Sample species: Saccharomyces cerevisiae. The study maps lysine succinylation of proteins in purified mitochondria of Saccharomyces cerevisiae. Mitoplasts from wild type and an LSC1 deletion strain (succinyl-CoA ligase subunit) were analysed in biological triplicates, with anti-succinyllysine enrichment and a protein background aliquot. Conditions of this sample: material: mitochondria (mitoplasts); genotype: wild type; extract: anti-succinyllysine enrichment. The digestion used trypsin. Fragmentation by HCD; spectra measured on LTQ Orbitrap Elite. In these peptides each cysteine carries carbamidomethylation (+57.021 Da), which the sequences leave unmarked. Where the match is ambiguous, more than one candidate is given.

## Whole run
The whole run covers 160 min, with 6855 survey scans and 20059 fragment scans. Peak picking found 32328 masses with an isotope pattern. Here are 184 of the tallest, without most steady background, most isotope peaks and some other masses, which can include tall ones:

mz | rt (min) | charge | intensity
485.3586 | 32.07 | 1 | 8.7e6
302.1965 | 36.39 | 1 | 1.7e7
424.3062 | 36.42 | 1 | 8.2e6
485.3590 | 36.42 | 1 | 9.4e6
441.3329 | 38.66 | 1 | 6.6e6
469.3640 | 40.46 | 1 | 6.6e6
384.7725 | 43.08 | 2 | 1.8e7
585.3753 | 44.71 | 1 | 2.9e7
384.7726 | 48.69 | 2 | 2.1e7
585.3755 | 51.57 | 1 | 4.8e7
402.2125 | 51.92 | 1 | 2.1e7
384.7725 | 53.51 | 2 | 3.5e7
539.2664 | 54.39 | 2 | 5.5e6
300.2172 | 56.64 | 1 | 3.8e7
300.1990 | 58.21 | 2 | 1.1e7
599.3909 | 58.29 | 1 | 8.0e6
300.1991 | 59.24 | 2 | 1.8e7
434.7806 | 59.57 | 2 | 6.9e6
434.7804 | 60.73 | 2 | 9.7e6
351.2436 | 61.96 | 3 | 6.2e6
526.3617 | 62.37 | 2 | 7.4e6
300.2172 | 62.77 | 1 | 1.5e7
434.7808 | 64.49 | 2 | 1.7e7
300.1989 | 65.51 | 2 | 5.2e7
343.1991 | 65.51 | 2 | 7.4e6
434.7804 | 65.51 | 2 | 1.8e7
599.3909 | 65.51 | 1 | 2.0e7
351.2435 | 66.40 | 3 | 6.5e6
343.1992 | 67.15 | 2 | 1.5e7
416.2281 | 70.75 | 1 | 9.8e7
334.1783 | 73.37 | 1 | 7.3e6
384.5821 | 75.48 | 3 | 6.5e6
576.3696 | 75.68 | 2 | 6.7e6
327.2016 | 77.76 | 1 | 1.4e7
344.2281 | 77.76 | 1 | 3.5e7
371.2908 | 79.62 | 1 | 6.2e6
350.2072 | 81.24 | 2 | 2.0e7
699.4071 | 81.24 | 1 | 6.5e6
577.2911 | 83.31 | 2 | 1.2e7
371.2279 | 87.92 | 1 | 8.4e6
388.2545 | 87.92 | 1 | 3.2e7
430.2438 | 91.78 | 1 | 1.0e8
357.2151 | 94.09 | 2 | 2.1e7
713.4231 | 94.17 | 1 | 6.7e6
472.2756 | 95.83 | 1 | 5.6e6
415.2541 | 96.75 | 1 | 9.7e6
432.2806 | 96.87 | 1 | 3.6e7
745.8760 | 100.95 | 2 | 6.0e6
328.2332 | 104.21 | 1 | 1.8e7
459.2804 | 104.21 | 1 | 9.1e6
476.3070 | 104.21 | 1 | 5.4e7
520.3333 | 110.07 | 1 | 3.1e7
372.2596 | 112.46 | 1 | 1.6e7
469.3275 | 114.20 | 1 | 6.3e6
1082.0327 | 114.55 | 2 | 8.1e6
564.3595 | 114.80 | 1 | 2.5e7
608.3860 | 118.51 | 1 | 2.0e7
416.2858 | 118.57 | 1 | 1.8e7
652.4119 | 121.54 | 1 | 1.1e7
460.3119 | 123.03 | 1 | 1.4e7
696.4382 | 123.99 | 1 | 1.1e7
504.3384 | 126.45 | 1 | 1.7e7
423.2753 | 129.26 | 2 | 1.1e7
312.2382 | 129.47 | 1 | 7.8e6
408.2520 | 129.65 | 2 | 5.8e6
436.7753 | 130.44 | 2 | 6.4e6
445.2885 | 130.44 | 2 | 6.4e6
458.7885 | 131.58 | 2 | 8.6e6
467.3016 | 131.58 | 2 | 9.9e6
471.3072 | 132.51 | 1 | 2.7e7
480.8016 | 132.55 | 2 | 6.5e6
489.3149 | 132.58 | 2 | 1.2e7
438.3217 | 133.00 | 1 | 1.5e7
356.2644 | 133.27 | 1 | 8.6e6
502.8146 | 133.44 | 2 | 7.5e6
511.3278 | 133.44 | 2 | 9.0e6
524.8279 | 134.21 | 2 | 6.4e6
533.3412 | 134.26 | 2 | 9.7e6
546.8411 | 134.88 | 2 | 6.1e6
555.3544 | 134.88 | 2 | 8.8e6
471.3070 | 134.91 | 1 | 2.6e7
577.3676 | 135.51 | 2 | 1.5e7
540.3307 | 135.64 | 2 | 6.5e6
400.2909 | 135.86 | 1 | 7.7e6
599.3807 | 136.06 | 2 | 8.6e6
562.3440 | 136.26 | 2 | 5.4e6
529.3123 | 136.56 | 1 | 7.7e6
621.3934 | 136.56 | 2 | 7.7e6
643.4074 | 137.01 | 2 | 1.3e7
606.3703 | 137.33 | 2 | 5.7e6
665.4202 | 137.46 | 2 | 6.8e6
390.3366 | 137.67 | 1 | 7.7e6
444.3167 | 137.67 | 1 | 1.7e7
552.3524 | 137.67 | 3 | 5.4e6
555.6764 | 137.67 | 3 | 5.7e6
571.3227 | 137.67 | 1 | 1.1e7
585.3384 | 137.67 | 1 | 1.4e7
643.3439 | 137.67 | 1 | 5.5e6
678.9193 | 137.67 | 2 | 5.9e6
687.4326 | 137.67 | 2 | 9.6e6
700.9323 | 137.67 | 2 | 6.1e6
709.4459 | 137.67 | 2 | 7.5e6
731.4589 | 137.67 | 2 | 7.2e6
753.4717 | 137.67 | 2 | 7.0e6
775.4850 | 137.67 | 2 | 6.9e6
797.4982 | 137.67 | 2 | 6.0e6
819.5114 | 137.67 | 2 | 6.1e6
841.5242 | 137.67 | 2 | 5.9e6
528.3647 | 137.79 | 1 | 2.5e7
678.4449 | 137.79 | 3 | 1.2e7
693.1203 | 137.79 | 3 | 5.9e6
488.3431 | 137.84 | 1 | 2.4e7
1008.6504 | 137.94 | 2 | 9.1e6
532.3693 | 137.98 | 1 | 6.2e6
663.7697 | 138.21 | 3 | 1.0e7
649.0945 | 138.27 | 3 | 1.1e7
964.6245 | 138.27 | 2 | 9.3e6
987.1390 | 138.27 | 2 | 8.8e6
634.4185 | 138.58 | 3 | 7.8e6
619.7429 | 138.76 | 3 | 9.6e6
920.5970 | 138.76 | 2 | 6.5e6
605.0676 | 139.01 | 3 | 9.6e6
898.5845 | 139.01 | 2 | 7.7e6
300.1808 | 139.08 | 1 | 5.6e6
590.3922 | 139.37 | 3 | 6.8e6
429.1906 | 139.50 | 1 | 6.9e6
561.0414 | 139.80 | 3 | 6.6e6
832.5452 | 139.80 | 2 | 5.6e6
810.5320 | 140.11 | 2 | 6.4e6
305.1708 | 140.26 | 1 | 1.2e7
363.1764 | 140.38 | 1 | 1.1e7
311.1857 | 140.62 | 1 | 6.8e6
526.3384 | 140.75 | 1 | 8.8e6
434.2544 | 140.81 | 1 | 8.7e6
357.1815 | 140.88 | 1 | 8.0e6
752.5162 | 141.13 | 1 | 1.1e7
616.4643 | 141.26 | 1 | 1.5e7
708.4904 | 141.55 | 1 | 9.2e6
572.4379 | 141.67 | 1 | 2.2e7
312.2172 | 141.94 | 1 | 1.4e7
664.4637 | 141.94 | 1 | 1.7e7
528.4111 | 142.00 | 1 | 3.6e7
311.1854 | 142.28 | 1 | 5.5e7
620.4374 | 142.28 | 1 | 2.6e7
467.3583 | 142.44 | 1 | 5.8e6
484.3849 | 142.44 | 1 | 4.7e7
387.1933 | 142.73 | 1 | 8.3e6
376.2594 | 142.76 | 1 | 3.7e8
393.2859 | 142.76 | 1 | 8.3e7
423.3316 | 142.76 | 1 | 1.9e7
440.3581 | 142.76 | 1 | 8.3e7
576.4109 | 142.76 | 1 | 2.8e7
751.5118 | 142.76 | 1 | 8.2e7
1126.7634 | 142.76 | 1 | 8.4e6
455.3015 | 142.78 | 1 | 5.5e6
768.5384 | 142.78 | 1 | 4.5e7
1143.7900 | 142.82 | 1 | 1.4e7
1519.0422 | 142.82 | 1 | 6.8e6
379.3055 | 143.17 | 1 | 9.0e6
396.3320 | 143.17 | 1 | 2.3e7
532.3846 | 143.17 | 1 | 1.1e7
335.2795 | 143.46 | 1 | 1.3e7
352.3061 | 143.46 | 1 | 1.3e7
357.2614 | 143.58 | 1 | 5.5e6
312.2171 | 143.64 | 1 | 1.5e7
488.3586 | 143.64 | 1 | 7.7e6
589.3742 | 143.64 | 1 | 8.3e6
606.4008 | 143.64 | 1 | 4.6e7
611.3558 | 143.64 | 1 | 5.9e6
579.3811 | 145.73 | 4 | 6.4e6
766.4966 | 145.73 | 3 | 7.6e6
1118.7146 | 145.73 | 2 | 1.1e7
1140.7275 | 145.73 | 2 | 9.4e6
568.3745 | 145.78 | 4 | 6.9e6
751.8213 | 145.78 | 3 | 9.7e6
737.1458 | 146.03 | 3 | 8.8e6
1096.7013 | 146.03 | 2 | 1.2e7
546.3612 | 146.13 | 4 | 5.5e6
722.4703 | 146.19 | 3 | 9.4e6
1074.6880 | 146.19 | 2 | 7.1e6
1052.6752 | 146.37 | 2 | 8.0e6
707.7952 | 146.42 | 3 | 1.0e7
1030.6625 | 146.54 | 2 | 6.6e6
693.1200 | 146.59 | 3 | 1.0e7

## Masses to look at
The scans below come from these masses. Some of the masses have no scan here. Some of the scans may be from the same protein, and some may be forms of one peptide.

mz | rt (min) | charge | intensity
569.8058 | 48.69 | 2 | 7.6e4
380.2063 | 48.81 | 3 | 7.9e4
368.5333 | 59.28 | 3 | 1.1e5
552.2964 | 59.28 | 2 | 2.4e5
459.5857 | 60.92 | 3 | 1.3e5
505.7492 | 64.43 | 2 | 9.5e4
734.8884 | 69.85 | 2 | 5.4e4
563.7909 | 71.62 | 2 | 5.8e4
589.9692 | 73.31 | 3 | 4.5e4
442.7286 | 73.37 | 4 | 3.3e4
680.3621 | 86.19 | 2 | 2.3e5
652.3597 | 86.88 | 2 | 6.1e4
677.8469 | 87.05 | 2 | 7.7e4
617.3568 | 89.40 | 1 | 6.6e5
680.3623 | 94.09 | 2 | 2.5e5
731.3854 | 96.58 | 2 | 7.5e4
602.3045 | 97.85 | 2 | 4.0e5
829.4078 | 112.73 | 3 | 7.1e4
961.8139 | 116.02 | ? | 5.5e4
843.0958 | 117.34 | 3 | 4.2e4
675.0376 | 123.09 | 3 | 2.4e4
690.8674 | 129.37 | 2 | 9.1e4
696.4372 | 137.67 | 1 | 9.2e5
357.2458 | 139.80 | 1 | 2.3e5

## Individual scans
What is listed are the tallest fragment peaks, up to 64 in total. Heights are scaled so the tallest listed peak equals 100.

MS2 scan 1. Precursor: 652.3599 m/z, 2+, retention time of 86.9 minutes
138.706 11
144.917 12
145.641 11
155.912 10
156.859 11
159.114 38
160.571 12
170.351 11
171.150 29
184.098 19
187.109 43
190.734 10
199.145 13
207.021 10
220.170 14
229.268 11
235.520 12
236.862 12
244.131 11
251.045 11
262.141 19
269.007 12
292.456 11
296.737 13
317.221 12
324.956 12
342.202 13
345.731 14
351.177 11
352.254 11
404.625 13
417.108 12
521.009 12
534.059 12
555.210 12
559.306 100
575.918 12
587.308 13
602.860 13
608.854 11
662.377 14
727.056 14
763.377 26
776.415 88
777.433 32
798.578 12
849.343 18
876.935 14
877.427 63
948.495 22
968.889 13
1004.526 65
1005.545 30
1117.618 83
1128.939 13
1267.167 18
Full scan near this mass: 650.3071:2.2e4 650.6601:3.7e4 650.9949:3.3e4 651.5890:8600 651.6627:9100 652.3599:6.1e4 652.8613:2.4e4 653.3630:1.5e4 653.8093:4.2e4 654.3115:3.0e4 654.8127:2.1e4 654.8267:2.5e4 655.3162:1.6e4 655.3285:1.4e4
Hits:
* SVLK(succ)NTSVIDK | 99%
Source protein: ATP synthase subunit d, mitochondrial (ATP7, P30902)
Peak annotations: a2 = 159.114, b2 = 187.109, y2-H2O = 244.131, y2 = 262.141, internal LK(succ) = 342.202, y9^2+ = 559.306, y10^2+ = 608.854, y6 = 662.377, y7 = 776.415, y8 = 1004.526, y9 = 1117.618

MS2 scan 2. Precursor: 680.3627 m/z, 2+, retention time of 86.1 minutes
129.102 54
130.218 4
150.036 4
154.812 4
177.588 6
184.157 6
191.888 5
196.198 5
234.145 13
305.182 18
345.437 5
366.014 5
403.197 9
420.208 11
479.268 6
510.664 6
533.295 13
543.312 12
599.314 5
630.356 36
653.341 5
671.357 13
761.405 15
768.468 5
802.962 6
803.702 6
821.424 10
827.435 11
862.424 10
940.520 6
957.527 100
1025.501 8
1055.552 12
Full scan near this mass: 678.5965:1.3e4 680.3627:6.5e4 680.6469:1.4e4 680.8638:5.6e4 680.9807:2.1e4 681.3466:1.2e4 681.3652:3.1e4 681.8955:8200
Hits:
* (pyro)-QYKPVK(succ)IDASK | 99%
Source protein: ATP synthase subunit d, mitochondrial (ATP7, P30902)
Peak annotations: y1-H2O = 129.102, y2 = 234.145, y3 = 305.182, b3 = 403.197, y4 = 420.208, y8^2+ = 479.268, y5 = 533.295, y9^2+ = 543.312, b5 = 599.314, parent-H2O^2+ = 671.357, y6 = 761.405, b6 = 827.435, b7 = 940.520, y8 = 957.527, b8 = 1055.552

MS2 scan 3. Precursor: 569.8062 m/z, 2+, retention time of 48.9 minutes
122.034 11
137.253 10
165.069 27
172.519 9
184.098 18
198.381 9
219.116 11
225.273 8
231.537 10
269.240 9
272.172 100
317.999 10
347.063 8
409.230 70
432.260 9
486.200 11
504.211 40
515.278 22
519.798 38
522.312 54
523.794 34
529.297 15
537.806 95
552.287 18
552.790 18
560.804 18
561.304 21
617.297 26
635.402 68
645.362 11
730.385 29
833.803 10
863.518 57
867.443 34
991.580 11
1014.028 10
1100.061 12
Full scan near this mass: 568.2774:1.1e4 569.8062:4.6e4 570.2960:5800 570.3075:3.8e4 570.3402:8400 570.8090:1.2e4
Hits:
* M(ox)QK(succ)IIHPR | 99%
Source protein: Threonine dehydratase, mitochondrial (ILV1, P00927)
Peak annotations: y2 = 272.172, y3 = 409.230, y6^2+ = 432.260, b3-H2O = 486.200, b3 = 504.211, y4 = 522.312, parent-CH4SO^2+ = 537.806, parent-H2O^2+ = 560.804, parent-H2O^2+ iso1 = 561.304, b4 = 617.297, y5 = 635.402, b5 = 730.385, y6 = 863.518, b6 = 867.443, y7 = 991.580

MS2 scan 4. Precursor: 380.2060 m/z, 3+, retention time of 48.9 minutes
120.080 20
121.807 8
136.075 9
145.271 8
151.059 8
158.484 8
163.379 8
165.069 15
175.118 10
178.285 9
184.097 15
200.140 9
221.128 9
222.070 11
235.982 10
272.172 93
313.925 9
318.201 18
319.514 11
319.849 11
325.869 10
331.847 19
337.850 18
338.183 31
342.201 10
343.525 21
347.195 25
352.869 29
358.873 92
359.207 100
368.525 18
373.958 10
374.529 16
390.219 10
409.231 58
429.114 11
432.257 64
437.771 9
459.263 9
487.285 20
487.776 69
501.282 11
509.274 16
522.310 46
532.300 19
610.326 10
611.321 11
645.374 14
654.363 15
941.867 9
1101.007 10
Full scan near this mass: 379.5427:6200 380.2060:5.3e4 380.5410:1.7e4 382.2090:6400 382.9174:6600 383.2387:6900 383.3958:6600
Same neutral mass as scan 3, in a different charge state and at about the same time. Recurring here: that scan's y2, y3, y4 and y6^2+.
Hits:
* M(ox)QK(succ)IIHPR | 99%
Source protein: Threonine dehydratase, mitochondrial (ILV1, P00927)
Peak annotations: y1 = 175.118, y2 = 272.172, y5^2+ = 318.201, parent-CH4SO^3+ = 358.873, parent-CH4SO^3+ iso1 = 359.207, parent-NH3^3+ = 374.529, y3 = 409.231, y6^2+ = 432.257, y7-NH3^2+ = 487.776, y4 = 522.310

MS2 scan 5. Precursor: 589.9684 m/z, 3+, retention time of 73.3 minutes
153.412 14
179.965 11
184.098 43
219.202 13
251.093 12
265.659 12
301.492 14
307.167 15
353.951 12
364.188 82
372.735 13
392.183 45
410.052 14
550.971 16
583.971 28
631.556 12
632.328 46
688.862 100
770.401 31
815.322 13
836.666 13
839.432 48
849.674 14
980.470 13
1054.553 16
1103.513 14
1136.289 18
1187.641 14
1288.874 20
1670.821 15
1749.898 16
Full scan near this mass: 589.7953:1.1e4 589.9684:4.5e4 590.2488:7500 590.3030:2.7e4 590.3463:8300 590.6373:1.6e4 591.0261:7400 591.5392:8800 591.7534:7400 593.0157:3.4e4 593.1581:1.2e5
Hits:
* K(succ)YISTVHPEIDHTK | 90%
Source protein: Threonine dehydratase, mitochondrial (ILV1, P00927)
Peak annotations: y5^2+ = 307.167, a2 = 364.188, b2 = 392.183, parent-H2O^3+ = 583.971, y11^2+ = 632.328, y12^2+ = 688.862, y13^2+ = 770.401, y7 = 839.432

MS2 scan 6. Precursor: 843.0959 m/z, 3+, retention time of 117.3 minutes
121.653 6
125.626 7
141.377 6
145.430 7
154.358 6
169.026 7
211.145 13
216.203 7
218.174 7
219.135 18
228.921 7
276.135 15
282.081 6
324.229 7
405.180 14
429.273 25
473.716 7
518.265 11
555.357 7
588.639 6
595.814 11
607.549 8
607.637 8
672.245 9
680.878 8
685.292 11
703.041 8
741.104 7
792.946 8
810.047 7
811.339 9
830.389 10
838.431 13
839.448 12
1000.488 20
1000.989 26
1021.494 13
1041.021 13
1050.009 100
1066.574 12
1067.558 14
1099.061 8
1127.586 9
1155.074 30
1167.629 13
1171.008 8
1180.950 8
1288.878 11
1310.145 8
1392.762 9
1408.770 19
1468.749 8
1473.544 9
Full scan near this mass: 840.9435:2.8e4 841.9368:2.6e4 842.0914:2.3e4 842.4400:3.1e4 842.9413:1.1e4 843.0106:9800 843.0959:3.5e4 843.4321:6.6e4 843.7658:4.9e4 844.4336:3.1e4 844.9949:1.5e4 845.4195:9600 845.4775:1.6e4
Hits:
* YISTVHPEIDHTK(succ)NTYVPILS | 40%
Source protein: Threonine dehydratase, mitochondrial (ILV1, P00927), if the peptide is right
Peak annotations: y2 = 219.135, internal PIL = 324.229, y4 = 429.273, b16^2+ = 1000.488, b16^2+ iso1 = 1000.989, b17-H2O^2+ = 1041.021, b17^2+ = 1050.009, b19^2+ = 1155.074

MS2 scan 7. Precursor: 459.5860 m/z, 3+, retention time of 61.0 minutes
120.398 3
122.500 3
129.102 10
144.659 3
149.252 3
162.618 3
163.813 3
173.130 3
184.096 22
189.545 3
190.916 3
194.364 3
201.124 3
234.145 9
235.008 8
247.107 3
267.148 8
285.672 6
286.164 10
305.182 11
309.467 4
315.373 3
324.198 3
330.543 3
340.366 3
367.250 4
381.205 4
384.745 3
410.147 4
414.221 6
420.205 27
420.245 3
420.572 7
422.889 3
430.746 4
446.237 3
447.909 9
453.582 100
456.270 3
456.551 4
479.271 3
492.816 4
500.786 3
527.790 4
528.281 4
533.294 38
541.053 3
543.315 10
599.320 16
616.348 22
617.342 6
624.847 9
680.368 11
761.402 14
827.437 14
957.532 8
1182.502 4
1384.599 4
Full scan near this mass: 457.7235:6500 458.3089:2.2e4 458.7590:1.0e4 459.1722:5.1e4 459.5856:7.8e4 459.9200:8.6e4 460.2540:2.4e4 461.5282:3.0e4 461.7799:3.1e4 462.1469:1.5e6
Compared with scan 2, this peptide measures about 17.03 Da heavier. Shared peaks include scan 2's y2, y3, y4, y5, y6 and y9^2+. Shifted by that mass: that scan's b5 to 616.348, b7 to 957.532.
Hits:
* QYKPVK(succ)IDASK | 99%
Source protein: ATP synthase subunit d, mitochondrial (ATP7, P30902)
Peak annotations: y1-H2O = 129.102, y2 = 234.145, y5^2+ = 267.148, y3 = 305.182, y6^2+ = 381.205, b6-NH3^2+ = 414.221, y4 = 420.205, y7^2+ = 430.746, parent-H2O^3+ = 453.582, b7^2+ = 479.271, b8-H2O^2+ = 527.790, b8-NH3^2+ = 528.281, y5 = 533.294, y9^2+ = 543.315, b5-NH3 = 599.320, b5 = 616.348, y10^2+ = 624.847, y6 = 761.402, b6-NH3 = 827.437, b7 = 957.532

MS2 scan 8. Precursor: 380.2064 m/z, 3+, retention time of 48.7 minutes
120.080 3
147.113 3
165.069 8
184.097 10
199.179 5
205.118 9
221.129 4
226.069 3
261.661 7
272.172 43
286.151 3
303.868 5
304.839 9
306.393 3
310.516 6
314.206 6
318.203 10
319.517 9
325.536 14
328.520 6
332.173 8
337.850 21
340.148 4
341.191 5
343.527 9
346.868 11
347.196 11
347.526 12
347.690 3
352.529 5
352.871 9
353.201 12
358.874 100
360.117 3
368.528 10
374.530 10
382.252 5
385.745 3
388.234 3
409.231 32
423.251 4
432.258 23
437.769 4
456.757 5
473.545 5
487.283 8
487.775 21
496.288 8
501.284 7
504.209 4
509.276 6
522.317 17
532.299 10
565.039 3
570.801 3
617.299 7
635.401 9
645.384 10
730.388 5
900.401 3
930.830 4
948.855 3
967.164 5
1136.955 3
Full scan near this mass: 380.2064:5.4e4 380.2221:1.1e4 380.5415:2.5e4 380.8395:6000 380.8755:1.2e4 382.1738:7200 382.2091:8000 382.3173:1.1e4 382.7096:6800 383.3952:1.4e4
The same neutral mass as scan 3, in a different charge state and at about the same time. Recurring here: that scan's b3, b4, b5, y2, y3, y4, y5 and y6^2+.
Hits:
* M(ox)QK(succ)IIHPR | 99%
Source protein: Threonine dehydratase, mitochondrial (ILV1, P00927)
Peak annotations: y3^2+ = 205.118, y4^2+ = 261.661, y2 = 272.172, y5^2+ = 318.203, parent-CH4SO^3+ = 358.874, parent-NH3^3+ = 374.530, y3 = 409.231, y6^2+ = 432.258, y7-NH3^2+ = 487.775, y7^2+ = 496.288, b3 = 504.209, y4 = 522.317, b4 = 617.299, y5 = 635.401, b5 = 730.388

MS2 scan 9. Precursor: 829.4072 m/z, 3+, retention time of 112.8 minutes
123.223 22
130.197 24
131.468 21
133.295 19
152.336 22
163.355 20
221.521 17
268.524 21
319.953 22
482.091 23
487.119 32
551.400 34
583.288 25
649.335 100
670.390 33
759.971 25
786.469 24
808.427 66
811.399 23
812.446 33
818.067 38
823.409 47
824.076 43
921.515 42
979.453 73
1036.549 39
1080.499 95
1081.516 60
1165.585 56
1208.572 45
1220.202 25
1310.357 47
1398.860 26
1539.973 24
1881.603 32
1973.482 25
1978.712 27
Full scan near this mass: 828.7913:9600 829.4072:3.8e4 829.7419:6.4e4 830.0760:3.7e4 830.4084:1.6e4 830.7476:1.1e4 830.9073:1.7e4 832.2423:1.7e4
Hits:
* LHSELK(succ)LDELQTDNTPDYVR | 90%
Source protein: Threonine dehydratase, mitochondrial (ILV1, P00927)
Peak annotations: b9^2+ = 583.288, y5 = 649.335, b6 = 808.427, parent-H2O^3+ = 823.409, b7 = 921.515, y8 = 979.453, b8 = 1036.549, y9 = 1080.499, b9 = 1165.585, y10 = 1208.572

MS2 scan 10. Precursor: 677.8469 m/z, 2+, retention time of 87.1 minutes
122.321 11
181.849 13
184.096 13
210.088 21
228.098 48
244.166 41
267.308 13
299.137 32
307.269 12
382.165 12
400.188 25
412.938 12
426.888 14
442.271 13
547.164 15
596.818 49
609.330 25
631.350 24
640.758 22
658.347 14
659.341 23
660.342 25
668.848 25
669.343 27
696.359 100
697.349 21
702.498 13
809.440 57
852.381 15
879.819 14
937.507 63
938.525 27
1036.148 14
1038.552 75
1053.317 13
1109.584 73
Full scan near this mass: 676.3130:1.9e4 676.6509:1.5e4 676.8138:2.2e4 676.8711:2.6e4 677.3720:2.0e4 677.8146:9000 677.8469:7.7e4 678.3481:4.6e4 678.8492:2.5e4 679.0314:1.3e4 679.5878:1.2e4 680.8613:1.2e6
Hits:
* GSTATQLSSFK(succ)K | 65%
* GSTATQLSSFKK(succ) | 25%
Source protein: ATP synthase subunit d, mitochondrial (ATP7, P30902)
Peak annotations, taking the likeliest candidate: b3-H2O = 228.098, b4-H2O = 299.137, b5-H2O = 400.188, y10-H2O^2+ = 596.818, y4 = 609.330, b7 = 659.341, parent-H2O^2+ = 668.848, parent-NH3^2+ = 669.343, y5 = 696.359, y6 = 809.440, y7 = 937.507, y8 = 1038.552, y9 = 1109.584

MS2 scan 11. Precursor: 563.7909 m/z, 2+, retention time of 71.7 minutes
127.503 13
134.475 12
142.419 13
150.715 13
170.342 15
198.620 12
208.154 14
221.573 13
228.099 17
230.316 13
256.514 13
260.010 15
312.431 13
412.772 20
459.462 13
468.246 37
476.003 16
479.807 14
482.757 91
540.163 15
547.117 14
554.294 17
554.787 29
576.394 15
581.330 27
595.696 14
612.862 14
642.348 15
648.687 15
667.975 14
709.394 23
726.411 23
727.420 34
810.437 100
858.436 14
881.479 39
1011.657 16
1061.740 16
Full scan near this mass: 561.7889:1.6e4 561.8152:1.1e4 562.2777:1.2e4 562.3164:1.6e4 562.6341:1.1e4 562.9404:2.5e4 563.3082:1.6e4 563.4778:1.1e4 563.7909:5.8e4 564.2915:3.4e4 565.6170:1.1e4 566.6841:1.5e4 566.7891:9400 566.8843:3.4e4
Hits:
* GSTATQLSSFK | 99%
Source protein: ATP synthase subunit d, mitochondrial (ATP7, P30902)
Peak annotations: b3-H2O = 228.099, y4 = 468.246, y9-H2O^2+ = 482.757, parent-H2O^2+ = 554.787, y5 = 581.330, y6 = 709.394, y7 = 810.437, y8 = 881.479

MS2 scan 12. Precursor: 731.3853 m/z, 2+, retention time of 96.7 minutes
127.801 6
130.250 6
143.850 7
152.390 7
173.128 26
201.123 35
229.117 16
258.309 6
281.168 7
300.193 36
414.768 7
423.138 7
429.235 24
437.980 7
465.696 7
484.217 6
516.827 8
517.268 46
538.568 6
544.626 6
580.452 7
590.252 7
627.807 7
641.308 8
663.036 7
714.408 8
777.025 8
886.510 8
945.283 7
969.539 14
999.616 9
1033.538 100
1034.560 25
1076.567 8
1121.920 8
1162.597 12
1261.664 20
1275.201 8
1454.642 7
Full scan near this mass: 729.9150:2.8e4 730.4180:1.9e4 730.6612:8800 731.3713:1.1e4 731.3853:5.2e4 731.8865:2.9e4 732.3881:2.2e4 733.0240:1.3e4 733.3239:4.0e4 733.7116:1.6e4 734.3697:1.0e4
Hits:
* SIVEPSGALSVAGM(ox)K | 60%
Source protein: Threonine dehydratase, mitochondrial (ILV1, P00927), if the peptide is right
Peak annotations: a2 = 173.128, b2 = 201.123, internal VE = 229.117, b3 = 300.193, b4 = 429.235, y11^2+ = 517.268, y11-CH4SO = 969.539, y11 = 1033.538, y12 = 1162.597, y13 = 1261.664

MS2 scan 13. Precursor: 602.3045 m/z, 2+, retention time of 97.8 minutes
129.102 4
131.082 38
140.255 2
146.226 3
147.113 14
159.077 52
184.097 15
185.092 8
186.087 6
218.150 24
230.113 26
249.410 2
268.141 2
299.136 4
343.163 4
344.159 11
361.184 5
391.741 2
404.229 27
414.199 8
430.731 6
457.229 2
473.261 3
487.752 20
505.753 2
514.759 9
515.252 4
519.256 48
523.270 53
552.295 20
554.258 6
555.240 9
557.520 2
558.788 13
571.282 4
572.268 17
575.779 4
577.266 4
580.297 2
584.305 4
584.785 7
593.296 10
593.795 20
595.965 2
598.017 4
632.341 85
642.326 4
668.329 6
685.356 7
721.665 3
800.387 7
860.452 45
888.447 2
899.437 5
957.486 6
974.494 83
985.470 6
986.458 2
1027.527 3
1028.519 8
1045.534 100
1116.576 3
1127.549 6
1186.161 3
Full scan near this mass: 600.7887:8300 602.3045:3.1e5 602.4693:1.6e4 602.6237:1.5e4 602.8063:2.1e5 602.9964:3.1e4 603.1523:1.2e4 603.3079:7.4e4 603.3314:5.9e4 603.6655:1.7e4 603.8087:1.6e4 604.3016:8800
Hits:
* SAANK(succ)LDWAK | 99%
Source protein: ATP synthase subunit d, mitochondrial (ATP7, P30902)
Peak annotations: y1-H2O = 129.102, a2 = 131.082, y1 = 147.113, b2 = 159.077, internal AN = 186.087, y2 = 218.150, b3 = 230.113, internal NK(succ) = 343.163, b4 = 344.159, y3 = 404.229, internal ANK(succ) = 414.199, y6^2+ = 430.731, internal K(succ)LD = 457.229, y7^2+ = 487.752, y8-NH3^2+ = 514.759, y4 = 519.256, y8^2+ = 523.270, b5-H2O = 554.258, b5-NH3 = 555.240, y9^2+ = 558.788, b5 = 572.268, parent-H2O^2+ = 593.296, parent-NH3^2+ = 593.795, y5 = 632.341, b6-NH3 = 668.329, b6 = 685.356, b7 = 800.387, y6 = 860.452, y7 = 974.494, b8 = 986.458, y8-H2O = 1027.527, y8 = 1045.534, y9 = 1116.576

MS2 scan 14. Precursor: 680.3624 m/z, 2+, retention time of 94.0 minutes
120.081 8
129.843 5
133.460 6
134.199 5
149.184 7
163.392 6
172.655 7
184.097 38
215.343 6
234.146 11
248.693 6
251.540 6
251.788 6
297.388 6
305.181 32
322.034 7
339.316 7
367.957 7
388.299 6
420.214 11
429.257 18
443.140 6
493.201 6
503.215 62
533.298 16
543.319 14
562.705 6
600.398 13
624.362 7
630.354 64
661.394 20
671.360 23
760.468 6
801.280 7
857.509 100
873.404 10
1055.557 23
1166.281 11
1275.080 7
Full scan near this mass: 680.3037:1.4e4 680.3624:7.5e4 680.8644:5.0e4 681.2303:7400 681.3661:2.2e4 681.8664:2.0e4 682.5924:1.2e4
The same precursor as scan 2, but 8 min later. A modification may sit on another residue here, which would move the fragments between the two sites. Recurring here: scan 2's b8, y2, y3, y4, y5 and y9^2+.
Hits:
* (pyro)-QYK(succ)PVKIDASK | 99%
Source protein: ATP synthase subunit d, mitochondrial (ATP7, P30902)
Peak annotations: y2 = 234.146, y3 = 305.181, y4 = 420.214, y8^2+ = 429.257, b3 = 503.215, y5 = 533.298, y9^2+ = 543.319, y6 = 661.394, parent-H2O^2+ = 671.360, y7 = 760.468, y8 = 857.509, b8 = 1055.557

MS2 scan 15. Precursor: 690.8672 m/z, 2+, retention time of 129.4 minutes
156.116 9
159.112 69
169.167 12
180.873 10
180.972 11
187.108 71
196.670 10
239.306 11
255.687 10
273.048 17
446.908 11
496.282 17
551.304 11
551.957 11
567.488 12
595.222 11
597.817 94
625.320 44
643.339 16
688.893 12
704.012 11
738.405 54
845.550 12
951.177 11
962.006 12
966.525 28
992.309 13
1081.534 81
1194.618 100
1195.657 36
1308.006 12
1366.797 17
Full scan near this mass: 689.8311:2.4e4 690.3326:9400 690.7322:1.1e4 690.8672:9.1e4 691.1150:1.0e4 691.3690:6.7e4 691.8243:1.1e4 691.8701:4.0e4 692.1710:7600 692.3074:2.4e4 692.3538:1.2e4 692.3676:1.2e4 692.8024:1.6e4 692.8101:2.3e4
Hits:
* SVIDK(succ)IESYVK | 90%
Source protein: ATP synthase subunit d, mitochondrial (ATP7, P30902)
Peak annotations: a2 = 159.112, b2 = 187.108, y4 = 496.282, y9^2+ = 597.817, y5 = 625.320, b5 = 643.339, y6 = 738.405, y7 = 966.525, y8 = 1081.534, y9 = 1194.618

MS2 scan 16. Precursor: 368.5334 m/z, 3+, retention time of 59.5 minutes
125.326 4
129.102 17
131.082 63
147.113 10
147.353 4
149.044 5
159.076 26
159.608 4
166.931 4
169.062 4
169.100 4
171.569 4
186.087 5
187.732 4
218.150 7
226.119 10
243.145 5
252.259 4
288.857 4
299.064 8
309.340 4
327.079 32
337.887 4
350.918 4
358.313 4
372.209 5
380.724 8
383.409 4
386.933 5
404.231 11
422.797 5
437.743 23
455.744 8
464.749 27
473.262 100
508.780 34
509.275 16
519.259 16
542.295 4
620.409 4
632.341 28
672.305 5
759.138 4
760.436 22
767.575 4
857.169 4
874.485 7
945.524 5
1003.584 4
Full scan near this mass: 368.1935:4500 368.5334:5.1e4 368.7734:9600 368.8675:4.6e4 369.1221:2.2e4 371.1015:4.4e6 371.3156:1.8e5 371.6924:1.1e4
Against scan 13, the neutral mass is about 100.02 Da lighter. Recurring here: scan 13's b2, y1, y2, y3, y4 and y5. Shifted by that mass, divided by the ion's charge: that scan's y6 to 760.436, y6^2+ to 380.724, y7 to 874.485, y7^2+ to 437.743, y8 to 945.524.
Hits:
* SAANKLDWAK | 99%
Source protein: ATP synthase subunit d, mitochondrial (ATP7, P30902)
Peak annotations: y1-H2O = 129.102, a2 = 131.082, y1 = 147.113, b2 = 159.076, internal AN = 186.087, y2 = 218.150, internal NK = 243.145, y6-NH3^2+ = 372.209, y6^2+ = 380.724, y3 = 404.231, y7^2+ = 437.743, y8-NH3^2+ = 464.749, y8^2+ = 473.262, y9^2+ = 508.780, y4 = 519.259, y5 = 632.341, y6 = 760.436, y7 = 874.485, y8 = 945.524

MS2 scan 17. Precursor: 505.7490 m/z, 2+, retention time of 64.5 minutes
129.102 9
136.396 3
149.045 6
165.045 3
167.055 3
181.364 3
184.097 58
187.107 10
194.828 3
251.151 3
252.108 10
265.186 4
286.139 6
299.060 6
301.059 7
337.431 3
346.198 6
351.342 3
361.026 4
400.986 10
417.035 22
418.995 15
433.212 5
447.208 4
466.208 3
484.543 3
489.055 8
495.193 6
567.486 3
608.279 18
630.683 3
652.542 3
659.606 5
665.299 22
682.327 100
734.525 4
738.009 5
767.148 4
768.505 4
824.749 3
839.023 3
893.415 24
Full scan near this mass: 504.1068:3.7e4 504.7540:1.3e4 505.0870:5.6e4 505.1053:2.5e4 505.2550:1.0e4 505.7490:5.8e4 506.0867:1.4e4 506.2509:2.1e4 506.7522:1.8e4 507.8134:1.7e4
Hits:
* NHGADIGK(succ)V | 90%
Source protein: Threonine dehydratase, mitochondrial (ILV1, P00927)
Peak annotations: b2 = 252.108, internal DIG = 286.139, y2 = 346.198, b8^2+ = 447.208, b5 = 495.193, b6 = 608.279, b7 = 665.299, b8 = 893.415

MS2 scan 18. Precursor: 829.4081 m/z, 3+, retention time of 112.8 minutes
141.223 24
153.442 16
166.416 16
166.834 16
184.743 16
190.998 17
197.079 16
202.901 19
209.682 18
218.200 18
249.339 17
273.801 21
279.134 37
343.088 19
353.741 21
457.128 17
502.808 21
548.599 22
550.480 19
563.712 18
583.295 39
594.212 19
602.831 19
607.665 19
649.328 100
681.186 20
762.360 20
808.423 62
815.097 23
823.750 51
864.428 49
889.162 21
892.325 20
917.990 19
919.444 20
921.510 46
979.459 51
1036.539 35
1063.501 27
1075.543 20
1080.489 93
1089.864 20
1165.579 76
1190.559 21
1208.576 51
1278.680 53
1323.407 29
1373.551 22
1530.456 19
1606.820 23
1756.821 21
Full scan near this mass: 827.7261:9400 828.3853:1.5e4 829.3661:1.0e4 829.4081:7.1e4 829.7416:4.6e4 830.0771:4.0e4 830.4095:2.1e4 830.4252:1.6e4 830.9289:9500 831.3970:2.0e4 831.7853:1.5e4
The same precursor as scan 9 and at about the same time. The peaks in common include that scan's b7, b8, b9, b9^2+, y5, y8, y9 and y10.
Hits:
* LHSELK(succ)LDELQTDNTPDYVR | 90%
Source protein: Threonine dehydratase, mitochondrial (ILV1, P00927)
Peak annotations: b9^2+ = 583.295, y5 = 649.328, b6 = 808.423, parent-NH3^3+ = 823.750, y7 = 864.428, b15^2+ = 919.444, b7 = 921.510, y8 = 979.459, b8 = 1036.539, y9 = 1080.489, b9 = 1165.579, y10-H2O = 1190.559, y10 = 1208.576, b10 = 1278.680

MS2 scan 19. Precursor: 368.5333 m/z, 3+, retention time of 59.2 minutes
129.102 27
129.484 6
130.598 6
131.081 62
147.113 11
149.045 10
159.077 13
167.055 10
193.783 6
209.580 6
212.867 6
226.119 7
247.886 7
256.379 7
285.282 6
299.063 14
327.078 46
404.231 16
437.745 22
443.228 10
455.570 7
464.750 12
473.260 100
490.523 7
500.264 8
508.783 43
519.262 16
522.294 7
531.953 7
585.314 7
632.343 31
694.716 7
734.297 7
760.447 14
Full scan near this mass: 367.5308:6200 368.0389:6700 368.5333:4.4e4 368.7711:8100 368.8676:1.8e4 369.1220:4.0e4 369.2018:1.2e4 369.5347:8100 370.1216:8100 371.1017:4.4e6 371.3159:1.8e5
Same precursor as scan 16 and at about the same time. Shared peaks include scan 16's y1, y3, y4, y5, y6, y7^2+, y8^2+ and y9^2+.
Hits:
* SAANKLDWAK | 99%
Source protein: ATP synthase subunit d, mitochondrial (ATP7, P30902)
Peak annotations: y1-H2O = 129.102, a2 = 131.081, y1 = 147.113, b2 = 159.077, y3 = 404.231, y7^2+ = 437.745, y8-NH3^2+ = 464.750, y8^2+ = 473.260, y9-NH3^2+ = 500.264, y9^2+ = 508.783, y4 = 519.262, y5 = 632.343, y6 = 760.447

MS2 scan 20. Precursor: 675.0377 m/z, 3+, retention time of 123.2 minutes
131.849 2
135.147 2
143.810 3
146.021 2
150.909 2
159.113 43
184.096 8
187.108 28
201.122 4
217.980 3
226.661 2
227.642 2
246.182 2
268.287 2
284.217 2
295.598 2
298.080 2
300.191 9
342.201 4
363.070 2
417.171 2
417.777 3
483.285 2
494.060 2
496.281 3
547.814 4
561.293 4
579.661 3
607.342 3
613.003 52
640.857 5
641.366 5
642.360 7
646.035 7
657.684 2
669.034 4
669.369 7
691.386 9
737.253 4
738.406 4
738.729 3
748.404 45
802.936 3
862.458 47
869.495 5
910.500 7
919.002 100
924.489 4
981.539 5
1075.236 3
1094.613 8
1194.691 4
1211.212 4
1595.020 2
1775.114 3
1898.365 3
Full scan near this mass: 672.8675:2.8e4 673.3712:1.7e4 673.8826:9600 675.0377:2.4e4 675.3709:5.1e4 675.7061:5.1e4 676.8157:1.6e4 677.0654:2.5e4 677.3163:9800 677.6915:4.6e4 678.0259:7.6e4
Relative to scan 15, the neutral mass is about 642.37 Da heavier. Shared peaks include that scan's b2, y4 and y6. Shifted by that mass, divided by the ion's charge: that scan's y9^2+ to 919.002 (y15^2+ here).
Hits:
* SVLK(succ)NTSVIDKIESYVK | 99%
Source protein: ATP synthase subunit d, mitochondrial (ATP7, P30902)
Peak annotations: a2 = 159.113, b2 = 187.108, y2 = 246.182, b3 = 300.191, internal LK(succ) = 342.201, y4 = 496.281, y9^2+ = 547.814, y15^3+ = 613.003, y11^2+ = 640.857, parent-H2O^3+ = 669.034, parent-NH3^3+ = 669.369, y12^2+ = 691.386, y6 = 738.406, y13^2+ = 748.404, y14^2+ = 862.458, y15-NH3^2+ = 910.500, y15^2+ = 919.002, y8 = 981.539, y9 = 1094.613

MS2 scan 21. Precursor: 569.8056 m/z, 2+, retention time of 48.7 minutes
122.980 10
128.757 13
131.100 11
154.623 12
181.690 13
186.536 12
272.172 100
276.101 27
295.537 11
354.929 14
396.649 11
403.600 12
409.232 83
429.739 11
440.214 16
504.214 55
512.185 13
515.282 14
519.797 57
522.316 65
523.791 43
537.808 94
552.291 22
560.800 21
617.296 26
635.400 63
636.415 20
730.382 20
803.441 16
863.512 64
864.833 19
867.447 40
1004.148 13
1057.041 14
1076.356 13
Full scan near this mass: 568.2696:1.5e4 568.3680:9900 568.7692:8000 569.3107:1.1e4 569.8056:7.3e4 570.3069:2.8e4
Same neutral mass as scan 4, in a different charge state and at about the same time. Shared peaks include scan 4's y2, y3 and y4.
Hits:
* M(ox)QK(succ)IIHPR | 99%
Source protein: Threonine dehydratase, mitochondrial (ILV1, P00927)
Peak annotations: y2 = 272.172, b2 = 276.101, y3 = 409.232, b3-CH4SO = 440.214, b3 = 504.214, y4 = 522.316, parent-CH4SO^2+ = 537.808, parent-H2O^2+ = 560.800, b4 = 617.296, y5 = 635.400, b5 = 730.382, b6-CH4SO = 803.441, y6 = 863.512, b6 = 867.447

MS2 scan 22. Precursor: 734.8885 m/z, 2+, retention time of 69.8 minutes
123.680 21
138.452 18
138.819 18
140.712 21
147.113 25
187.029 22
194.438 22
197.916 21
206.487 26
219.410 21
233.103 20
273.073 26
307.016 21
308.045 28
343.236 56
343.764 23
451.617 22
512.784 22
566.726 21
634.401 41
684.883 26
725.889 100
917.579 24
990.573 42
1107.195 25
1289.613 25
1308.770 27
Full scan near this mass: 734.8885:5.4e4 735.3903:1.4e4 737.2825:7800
Hits:
* ESYVK(succ)QYKPVK | 30%
* ESYVKQYK(succ)PVK | 10%
Source protein: ATP synthase subunit d, mitochondrial (ATP7, P30902), if the peptide is right
Peak annotations, taking the likeliest candidate: y1 = 147.113, y3 = 343.236, y5 = 634.401, parent-H2O^2+ = 725.889, y7 = 990.573

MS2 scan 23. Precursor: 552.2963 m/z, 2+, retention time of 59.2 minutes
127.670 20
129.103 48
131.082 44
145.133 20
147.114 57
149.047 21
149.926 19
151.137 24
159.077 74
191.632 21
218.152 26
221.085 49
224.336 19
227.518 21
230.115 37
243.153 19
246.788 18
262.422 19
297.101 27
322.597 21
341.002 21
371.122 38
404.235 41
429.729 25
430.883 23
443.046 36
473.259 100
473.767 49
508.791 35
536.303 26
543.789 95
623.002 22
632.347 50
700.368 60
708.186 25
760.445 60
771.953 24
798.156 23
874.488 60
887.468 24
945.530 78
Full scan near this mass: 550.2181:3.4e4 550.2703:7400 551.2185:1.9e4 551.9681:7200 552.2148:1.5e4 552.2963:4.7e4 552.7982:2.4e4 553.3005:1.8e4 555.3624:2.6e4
The same neutral mass as scan 19, in a different charge state and at about the same time. Shared peaks include that scan's b2, y1, y3, y5, y6, y8^2+ and y9^2+.
Hits:
* SAANKLDWAK | 99%
Source protein: ATP synthase subunit d, mitochondrial (ATP7, P30902)
Peak annotations: y1-H2O = 129.103, a2 = 131.082, y1 = 147.114, b2 = 159.077, y2 = 218.152, b3 = 230.115, y3 = 404.235, y8^2+ = 473.259, y9^2+ = 508.791, parent-NH3^2+ = 543.789, y5 = 632.347, b7 = 700.368, y6 = 760.445, y7 = 874.488, y8 = 945.530

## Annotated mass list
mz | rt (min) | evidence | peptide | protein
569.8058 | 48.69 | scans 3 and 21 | M(ox)QK(succ)IIHPR | ILV1
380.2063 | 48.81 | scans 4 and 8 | M(ox)QK(succ)IIHPR | ILV1
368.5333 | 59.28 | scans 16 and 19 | SAANKLDWAK | ATP7
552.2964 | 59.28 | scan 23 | SAANKLDWAK | ATP7
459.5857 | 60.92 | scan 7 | QYKPVK(succ)IDASK | ATP7
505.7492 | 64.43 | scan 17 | NHGADIGK(succ)V | ILV1
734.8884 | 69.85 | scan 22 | ESYVK(succ)QYKPVK (only a guess) | ATP7, if the peptide is right
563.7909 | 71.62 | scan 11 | GSTATQLSSFK | ATP7
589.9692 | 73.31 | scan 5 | K(succ)YISTVHPEIDHTK | ILV1
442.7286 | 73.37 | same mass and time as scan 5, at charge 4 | K(succ)YISTVHPEIDHTK | ILV1
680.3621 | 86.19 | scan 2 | (pyro)-QYKPVK(succ)IDASK | ATP7
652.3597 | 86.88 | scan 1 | SVLK(succ)NTSVIDK | ATP7
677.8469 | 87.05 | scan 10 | GSTATQLSSFK(succ)K (site uncertain) | ATP7
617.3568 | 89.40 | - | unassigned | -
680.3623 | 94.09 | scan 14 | (pyro)-QYK(succ)PVKIDASK | ATP7
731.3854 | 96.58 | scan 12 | SIVEPSGALSVAGM(ox)K (uncertain) | ILV1, if the peptide is right
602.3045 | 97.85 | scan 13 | SAANK(succ)LDWAK | ATP7
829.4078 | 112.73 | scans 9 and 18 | LHSELK(succ)LDELQTDNTPDYVR | ILV1
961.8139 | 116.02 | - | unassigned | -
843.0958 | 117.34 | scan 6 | YISTVHPEIDHTK(succ)NTYVPILS (only a guess) | ILV1, if the peptide is right
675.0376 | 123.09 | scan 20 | SVLK(succ)NTSVIDKIESYVK | ATP7
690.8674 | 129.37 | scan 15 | SVIDK(succ)IESYVK | ATP7
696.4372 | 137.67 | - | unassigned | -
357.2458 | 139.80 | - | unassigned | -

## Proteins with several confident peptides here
- Scans 1, 2, 7, 10, 11, 13, 14, 15, 16, 19, 20 and 23: 7 peptides of ATP synthase subunit d, mitochondrial (ATP7, P30902). These scans cover residues 6-15, 24-35 and 61-88 of its 174 residues. Scan 22 may belong here too.
- Scans 3, 4, 5, 8, 9, 17, 18 and 21: 4 peptides of Threonine dehydratase, mitochondrial (ILV1, P00927). These scans cover residues 46-65, 348-361, 409-416 and 528-536 of its 576 residues. Scans 6 and 12 may belong here too.